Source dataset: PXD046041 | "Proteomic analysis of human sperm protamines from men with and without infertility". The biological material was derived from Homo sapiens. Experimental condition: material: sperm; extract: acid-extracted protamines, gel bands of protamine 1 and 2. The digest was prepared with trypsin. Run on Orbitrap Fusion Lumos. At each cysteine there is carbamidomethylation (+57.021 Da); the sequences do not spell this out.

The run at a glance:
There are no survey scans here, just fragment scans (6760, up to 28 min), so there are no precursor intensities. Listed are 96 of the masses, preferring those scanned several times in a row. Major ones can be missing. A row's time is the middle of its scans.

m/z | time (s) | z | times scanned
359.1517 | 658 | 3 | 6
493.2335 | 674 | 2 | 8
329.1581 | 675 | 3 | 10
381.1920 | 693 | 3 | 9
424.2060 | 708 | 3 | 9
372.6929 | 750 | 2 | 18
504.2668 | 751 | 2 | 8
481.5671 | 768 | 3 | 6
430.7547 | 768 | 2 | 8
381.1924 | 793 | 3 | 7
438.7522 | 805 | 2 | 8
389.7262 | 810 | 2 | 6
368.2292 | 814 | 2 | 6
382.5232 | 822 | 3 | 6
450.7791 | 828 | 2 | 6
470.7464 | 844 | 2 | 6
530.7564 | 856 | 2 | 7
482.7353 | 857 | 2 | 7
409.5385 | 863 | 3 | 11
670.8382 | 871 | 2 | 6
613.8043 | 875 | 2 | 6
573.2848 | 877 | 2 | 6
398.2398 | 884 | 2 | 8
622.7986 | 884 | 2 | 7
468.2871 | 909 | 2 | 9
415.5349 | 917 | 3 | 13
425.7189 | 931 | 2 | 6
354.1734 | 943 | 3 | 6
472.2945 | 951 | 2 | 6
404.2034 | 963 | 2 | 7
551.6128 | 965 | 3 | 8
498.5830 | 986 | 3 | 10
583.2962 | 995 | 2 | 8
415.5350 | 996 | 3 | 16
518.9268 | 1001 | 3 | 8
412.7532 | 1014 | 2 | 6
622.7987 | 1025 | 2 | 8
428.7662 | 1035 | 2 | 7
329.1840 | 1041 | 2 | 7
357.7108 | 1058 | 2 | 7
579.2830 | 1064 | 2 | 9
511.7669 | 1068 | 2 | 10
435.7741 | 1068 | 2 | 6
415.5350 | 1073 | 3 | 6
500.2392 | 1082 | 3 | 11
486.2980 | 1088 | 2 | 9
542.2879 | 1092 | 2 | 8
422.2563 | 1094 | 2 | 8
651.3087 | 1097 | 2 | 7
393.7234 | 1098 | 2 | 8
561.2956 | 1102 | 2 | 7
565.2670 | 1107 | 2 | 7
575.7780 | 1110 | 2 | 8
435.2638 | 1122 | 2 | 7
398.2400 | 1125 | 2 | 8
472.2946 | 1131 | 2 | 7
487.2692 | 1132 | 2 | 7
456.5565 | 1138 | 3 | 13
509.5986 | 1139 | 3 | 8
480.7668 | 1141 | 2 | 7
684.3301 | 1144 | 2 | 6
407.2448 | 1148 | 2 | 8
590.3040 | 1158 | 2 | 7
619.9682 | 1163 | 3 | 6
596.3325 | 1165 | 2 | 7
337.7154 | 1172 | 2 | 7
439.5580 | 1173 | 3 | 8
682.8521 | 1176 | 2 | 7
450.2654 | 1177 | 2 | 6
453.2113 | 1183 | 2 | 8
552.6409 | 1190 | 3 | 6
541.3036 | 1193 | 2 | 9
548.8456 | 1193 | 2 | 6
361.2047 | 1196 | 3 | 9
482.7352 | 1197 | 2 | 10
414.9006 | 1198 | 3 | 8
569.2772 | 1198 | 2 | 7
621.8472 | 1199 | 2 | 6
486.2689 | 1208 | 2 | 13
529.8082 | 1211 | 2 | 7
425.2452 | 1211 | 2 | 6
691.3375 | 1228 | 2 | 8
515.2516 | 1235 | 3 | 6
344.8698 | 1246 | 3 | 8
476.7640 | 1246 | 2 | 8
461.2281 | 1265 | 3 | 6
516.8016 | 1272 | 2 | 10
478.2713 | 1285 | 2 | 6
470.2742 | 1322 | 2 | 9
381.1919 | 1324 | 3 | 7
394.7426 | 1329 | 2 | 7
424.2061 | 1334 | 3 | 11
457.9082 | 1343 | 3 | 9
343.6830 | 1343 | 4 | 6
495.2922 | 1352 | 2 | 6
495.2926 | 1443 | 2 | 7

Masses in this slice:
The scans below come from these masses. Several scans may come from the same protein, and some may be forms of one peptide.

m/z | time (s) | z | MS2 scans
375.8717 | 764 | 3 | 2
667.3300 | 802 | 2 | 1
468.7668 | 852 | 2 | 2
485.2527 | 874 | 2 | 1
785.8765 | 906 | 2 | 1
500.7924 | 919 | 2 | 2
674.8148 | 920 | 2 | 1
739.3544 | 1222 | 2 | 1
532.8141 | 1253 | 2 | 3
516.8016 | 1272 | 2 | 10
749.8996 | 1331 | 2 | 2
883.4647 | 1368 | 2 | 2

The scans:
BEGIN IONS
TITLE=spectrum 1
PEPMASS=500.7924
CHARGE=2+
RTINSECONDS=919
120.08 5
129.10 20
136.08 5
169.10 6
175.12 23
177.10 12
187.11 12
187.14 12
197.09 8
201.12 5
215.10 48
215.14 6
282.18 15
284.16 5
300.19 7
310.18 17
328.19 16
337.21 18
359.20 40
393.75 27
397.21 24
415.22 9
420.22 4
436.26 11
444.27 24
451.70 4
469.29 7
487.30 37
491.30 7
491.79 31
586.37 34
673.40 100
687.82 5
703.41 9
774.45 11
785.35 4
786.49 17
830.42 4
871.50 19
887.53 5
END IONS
Ions assigned: 175.12: y1+ +R; 359.20: y3+ +PS; 487.30: y4+ +K; 586.37: y5+ +V; 673.40: y6+ +S; 337.21: y6++; 786.49: y7+ +L; 393.75: y7++; 887.53: y8+ +T; 444.27: y8++; 215.10: b2+ +(ac)-AT; 328.19: b3+ +L; 415.22: b4+ +S; 469.29: y4-H2O+; 197.09: b2-H2O+; 310.18: b3-H2O+; 397.21: b4-H2O+; 187.11: a2+; 300.19: a3+; 491.79: prec-H2O++; 187.14: internal TL-CO; 201.12: internal LS; 215.14: internal TL
Proposed peptide: (ac)-ATLSVKPSR, high
From: Tektin-2 (TEKT2, Q9UIF3)

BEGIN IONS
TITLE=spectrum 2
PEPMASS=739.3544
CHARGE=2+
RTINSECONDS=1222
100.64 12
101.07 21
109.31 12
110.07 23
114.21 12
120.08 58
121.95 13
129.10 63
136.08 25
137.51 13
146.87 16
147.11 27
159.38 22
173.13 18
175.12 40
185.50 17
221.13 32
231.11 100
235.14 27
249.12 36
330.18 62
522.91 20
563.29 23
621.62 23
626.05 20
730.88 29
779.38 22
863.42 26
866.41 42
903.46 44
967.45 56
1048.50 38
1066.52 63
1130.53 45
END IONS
Ions assigned: 175.12: y1+ +R; 563.29: y4+ +LQM(ox); 779.38: y6+ +SE; 866.41: y7+ +S; 967.45: y8+ +T; 1130.53: y9+ +Y; 249.12: b2+ +FT; 903.46: y8-CH4SO+; 1066.52: y9-CH4SO+; 231.11: b2-H2O+; 330.18: b3-H2O+; 221.13: a2+; 101.07: immonium Q; 120.08: immonium F; 136.08: immonium Y
Proposed peptide: FTVYTSSELQM(ox)R, high
From: Sperm acrosome membrane-associated protein 1 (SPACA1, Q9HBV2)

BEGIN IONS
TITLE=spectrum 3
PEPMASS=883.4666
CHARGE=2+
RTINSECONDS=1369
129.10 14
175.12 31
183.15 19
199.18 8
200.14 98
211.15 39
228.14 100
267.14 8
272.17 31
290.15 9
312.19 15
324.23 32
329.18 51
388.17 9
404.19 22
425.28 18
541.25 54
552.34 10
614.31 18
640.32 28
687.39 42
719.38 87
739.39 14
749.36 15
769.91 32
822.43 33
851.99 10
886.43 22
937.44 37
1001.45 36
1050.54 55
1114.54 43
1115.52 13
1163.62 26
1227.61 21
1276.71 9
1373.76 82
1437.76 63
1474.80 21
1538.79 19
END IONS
Ions assigned: 175.12: y1+ +R; 290.15: y2+ +D; 404.19: y3+ +N; 541.25: y4+ +H; 640.32: y5+ +V; 739.39: y6+ +V; 886.43: y7+ +M(ox); 1001.45: y8+ +D; 1114.54: y9+ +L; 1227.61: y10+ +L; 614.31: y10++; 1437.76: y12+ +PL; 719.38: y12++; 1538.79: y13+ +T; 769.91: y13++; 228.14: b2+ +NI; 329.18: b3+ +T; 1050.54: y9-CH4SO+; 1163.62: y10-CH4SO+; 1276.71: y11-CH4SO+; 1373.76: y12-CH4SO+; 1474.80: y13-CH4SO+; 200.14: a2+; 183.15: internal PL-CO; 211.15: internal PL; 312.19: internal ITP; 324.23: internal PLL; 425.28: internal ITPL; 552.34: internal PLLLD
Proposed peptide: NITPLLLDM(ox)VVHNDR, high
From: Histone H2A-Bbd type 1 (H2AB1, P0C5Y9) (or a close relative)

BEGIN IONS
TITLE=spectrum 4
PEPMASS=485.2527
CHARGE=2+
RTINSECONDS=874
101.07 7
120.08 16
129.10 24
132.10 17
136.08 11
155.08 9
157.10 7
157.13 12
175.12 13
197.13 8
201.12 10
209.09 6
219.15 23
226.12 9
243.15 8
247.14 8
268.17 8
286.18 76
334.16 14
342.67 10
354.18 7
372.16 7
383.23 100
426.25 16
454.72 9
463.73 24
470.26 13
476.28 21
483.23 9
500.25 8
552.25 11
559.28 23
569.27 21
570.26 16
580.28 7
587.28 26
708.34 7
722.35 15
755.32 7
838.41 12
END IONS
Ions assigned: 132.10: y1+ +L; 286.18: y3+ +PG; 383.23: y4+ +P; 470.26: y5+ +S; 243.15: b2+ +NK; 500.25: b4+ +EQ; 587.28: b5+ +S; 342.67: b6++ +P; 838.41: b8+ +PG; 268.17: y3-H2O+; 226.12: b2-NH3+; 354.18: b3-H2O+; 569.27: b5-H2O+; 570.26: b5-NH3+; 334.16: b6-NH3++; 559.28: a5+; 155.08: internal PG; 101.07: immonium Q
Proposed peptide: NKEQSPPGL, high
From: Protein FAM209A (FAM209A, Q5JX71) (or a close relative)

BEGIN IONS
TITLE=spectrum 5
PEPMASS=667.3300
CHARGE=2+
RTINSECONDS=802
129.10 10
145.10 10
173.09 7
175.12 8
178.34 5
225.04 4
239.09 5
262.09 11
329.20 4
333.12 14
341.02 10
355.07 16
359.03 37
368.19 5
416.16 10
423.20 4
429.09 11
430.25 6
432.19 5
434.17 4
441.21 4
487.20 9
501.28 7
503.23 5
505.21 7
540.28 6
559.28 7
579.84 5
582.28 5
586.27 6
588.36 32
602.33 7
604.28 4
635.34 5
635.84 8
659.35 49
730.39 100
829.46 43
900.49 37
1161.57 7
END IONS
Ions assigned: 175.12: y1+ +R; 329.20: y3+ +GP; 430.25: y4+ +T; 501.28: y5+ +A; 602.33: y6+ +T; 659.35: y7+ +G; 730.39: y8+ +A; 829.46: y9+ +V; 900.49: y10+ +A; 1161.57: y13+ +GGM(ox); 173.09: b2+ +TA; 434.17: b5+ +GGM(ox); 505.21: b6+ +A; 604.28: b7+ +V; 416.16: b5-H2O+; 487.20: b6-H2O+; 540.28: b7-CH4SO+; 586.27: b7-H2O+; 145.10: a2+; 262.09: internal GGM(ox); 333.12: internal AGGM(ox)
Proposed peptide: TAGGM(ox)AVAGTATGPR, high
From: Golgi-associated RAB2 interactor protein 3 (GARIN3, Q8TC56)

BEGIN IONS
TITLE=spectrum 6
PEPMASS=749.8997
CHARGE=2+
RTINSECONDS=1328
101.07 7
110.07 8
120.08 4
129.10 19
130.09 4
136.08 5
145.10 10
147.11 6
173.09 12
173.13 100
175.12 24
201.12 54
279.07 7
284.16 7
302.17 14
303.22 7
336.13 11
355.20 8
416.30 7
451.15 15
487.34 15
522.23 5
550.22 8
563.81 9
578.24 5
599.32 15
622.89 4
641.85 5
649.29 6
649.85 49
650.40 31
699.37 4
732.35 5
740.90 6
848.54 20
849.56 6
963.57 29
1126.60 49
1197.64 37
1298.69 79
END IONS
Ions assigned: 175.12: y1+ +R; 303.22: y2+ +K; 416.30: y3+ +L; 487.34: y4+ +A; 650.40: y5+ +Y; 848.54: y7+ +VV; 963.57: y8+ +D; 1126.60: y9+ +M(diox); 563.81: y9++; 1197.64: y10+ +A; 599.32: y10++; 1298.69: y11+ +T; 649.85: y11++; 699.37: y12++ +V; 201.12: b2+ +TV; 302.17: b3+ +T; 284.16: b3-H2O+; 355.20: b4-H2O+; 173.13: a2+; 740.90: prec-H2O++; 145.10: internal TA-CO; 173.09: internal TA; 279.07: internal M(diox)D; 336.13: internal TAM(diox); 451.15: internal TAM(diox)D; 136.08: immonium Y
Proposed peptide: TVTAM(diox)DVVYALKR, fairly high
From: Histone H4 (H4C1, P62805)

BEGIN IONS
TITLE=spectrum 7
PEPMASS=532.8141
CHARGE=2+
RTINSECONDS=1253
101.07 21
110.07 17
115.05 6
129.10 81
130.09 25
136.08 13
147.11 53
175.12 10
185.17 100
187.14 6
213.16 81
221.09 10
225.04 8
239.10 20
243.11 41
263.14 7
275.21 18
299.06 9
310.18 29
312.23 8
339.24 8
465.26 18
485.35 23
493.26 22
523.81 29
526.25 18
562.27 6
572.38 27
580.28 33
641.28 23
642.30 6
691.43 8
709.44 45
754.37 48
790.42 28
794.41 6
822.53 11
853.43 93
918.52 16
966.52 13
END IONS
Ions assigned: 147.11: y1+ +K; 275.21: y2+ +K; 485.35: y4+ +PL; 572.38: y5+ +S; 709.44: y6+ +H; 822.53: y7+ +L; 115.05: b2+ +GG; 243.11: b3+ +Q; 493.26: b5+ +LH; 580.28: b6+ +S; 790.42: b8+ +PL; 918.52: b9+ +K; 129.10: y1-H2O+; 130.09: y1-NH3+; 691.43: y6-H2O+; 562.27: b6-H2O+; 465.26: a5+; 523.81: prec-H2O++; 339.24: internal PLK; 101.07: immonium Q; 110.07: immonium H
Proposed peptide: GGQLHSPLKK, high
From: Protein FAM209A (FAM209A, Q5JX71)

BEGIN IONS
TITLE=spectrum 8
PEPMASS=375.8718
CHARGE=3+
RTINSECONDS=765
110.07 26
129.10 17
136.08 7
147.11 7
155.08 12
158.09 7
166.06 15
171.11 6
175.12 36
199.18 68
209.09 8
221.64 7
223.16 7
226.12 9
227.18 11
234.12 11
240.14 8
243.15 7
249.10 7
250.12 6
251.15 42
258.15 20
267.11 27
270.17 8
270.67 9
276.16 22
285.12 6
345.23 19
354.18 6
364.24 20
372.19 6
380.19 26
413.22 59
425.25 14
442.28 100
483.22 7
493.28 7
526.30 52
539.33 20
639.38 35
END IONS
Compared with scan 4, this peptide measures about 156.10 Da heavier. The peaks in common include that scan's b2+. Moved by the same mass: scan 4's y3+ to 442.28 (y4+ here), y4+ to 539.33 (y5+ here).
Ions assigned: 175.12: y1+ +R; 345.23: y3+ +GL; 442.28: y4+ +P; 221.64: y4++; 539.33: y5+ +P; 270.17: y5++; 243.15: b2+ +NK; 372.19: b3+ +E; 158.09: y1-NH3+; 425.25: y4-NH3+; 226.12: b2-NH3+; 354.18: b3-H2O+; 483.22: b4-NH3+
Proposed peptide: NKEQSPPGLR, high
From: Protein FAM209A (FAM209A, Q5JX71) (or a close relative)

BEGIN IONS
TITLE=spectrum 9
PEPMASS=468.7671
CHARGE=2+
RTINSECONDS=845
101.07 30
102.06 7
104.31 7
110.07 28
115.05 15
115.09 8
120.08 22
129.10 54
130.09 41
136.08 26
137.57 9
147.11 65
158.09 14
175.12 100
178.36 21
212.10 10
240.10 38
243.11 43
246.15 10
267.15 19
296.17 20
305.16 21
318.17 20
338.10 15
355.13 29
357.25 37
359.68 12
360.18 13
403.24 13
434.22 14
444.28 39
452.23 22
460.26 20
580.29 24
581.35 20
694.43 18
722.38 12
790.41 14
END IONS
Compared with scan 7, the neutral mass is about 128.09 Da lighter. The peaks in common include scan 7's b2+, b3+, b6+ and y1+. Moved by the same mass: that scan's y4+ to 357.25 (y3+ here), y5+ to 444.28 (y4+ here), y7+ to 694.43 (y6+ here).
Ions assigned: 147.11: y1+ +K; 357.25: y3+ +PL; 444.28: y4+ +S; 694.43: y6+ +LH; 115.05: b2+ +GG; 243.11: b3+ +Q; 580.29: b6+ +LHS; 129.10: y1-H2O+; 130.09: y1-NH3+; 403.24: y7-NH3++; 101.07: immonium Q; 110.07: immonium H
Proposed peptide: GGQLHSPLK, high
From: Protein FAM209A (FAM209A, Q5JX71)

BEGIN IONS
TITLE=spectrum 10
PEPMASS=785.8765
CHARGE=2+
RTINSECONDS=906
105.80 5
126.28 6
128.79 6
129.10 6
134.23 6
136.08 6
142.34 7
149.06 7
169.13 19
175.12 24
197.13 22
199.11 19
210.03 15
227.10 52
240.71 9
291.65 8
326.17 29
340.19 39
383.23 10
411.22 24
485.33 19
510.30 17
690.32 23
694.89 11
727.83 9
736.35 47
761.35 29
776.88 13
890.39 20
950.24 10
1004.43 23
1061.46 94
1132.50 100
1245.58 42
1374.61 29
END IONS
Ions assigned: 175.12: y1+ +R; 690.32: y6+; 761.35: y7+ +A; 890.39: y8+ +E; 1004.43: y9+ +N; 1061.46: y10+ +G; 1132.50: y11+ +A; 1245.58: y12+ +L; 1374.61: y13+ +E; 736.35: y14++ +P; 197.13: b2+ +VP; 326.17: b3+ +E; 510.30: b5+ +LA; 727.83: y14-NH3++; 169.13: a2+; 776.88: prec-H2O++; 199.11: internal PE-CO; 227.10: internal PE; 340.19: internal PEL; 411.22: internal PELA
Proposed peptide: VPELAGNEAQNSGER, high
From: Histone H2A-Bbd type 1 (H2AB1, P0C5Y9)

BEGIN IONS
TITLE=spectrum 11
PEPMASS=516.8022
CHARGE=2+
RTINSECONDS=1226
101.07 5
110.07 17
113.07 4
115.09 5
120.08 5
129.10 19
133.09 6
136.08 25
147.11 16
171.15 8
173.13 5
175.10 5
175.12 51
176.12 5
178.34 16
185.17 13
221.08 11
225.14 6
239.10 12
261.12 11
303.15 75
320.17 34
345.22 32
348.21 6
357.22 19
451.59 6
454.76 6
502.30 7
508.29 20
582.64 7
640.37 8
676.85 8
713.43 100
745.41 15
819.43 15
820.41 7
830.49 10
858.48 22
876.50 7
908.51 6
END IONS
Ions assigned: no assignments
Proposed peptide: none found

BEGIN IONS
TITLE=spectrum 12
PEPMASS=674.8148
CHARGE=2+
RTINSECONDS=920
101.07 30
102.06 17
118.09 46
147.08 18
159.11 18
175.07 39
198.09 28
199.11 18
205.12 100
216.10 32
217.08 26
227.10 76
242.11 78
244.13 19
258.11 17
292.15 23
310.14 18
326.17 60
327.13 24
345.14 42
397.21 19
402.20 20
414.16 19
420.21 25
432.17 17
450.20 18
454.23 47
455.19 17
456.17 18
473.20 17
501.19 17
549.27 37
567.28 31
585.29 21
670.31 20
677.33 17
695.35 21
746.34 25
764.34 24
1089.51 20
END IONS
Ions assigned: 118.09: y1+ +V; 205.12: y2+ +S; 292.15: y3+ +S; 420.21: y4+ +Q; 764.34: y7+ +QSE; 1089.51: y10+ +PEV; 585.29: b6+; 402.20: y4-H2O+; 242.11: b3-H2O+; 567.28: b6-H2O+; 326.17: internal PEV; 327.13: internal QSE-H2O; 345.14: internal QSE; 432.17: internal SEQS; 454.23: internal PEVQ; 473.20: internal QSEQ; 101.07: immonium Q; 102.06: immonium E
Proposed peptide: ASTPEVQSEQSSV, high
From: Sperm acrosome membrane-associated protein 1 (SPACA1, Q9HBV2)

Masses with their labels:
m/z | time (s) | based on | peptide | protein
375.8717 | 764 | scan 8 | NKEQSPPGLR | FAM209A (or a close relative)
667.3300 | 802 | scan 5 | TAGGM(ox)AVAGTATGPR | GARIN3
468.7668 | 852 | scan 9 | GGQLHSPLK | FAM209A
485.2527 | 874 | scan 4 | NKEQSPPGL | FAM209A (or a close relative)
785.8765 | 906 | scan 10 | VPELAGNEAQNSGER | H2AB1
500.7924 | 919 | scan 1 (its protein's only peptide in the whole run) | (ac)-ATLSVKPSR | TEKT2 (rests on one peptide)
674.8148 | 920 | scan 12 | ASTPEVQSEQSSV | SPACA1
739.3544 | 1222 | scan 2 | FTVYTSSELQM(ox)R | SPACA1
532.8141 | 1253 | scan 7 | GGQLHSPLKK | FAM209A
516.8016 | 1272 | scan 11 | unlabelled | -
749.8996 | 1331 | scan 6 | TVTAM(diox)DVVYALKR | H4C1
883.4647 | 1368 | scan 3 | NITPLLLDM(ox)VVHNDR | H2AB1 (or a close relative)

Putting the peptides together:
- Scans 2 and 12: 2 peptides of Sperm acrosome membrane-associated protein 1 (SPACA1, Q9HBV2). These scans cover residues 197-208 and 255-267 of its 294 residues.
- Scans 3 and 10: 2 peptides of Histone H2A-Bbd type 1 (H2AB1, P0C5Y9). These scans cover residues 67-96 of its 115 residues. 1 of the peptides could also come from a close relative.
- Scans 4, 7, 8 and 9: 4 peptides of Protein FAM209A (FAM209A, Q5JX71). These scans cover residues 82-101 of its 171 residues. 2 of the peptides could also come from a close relative.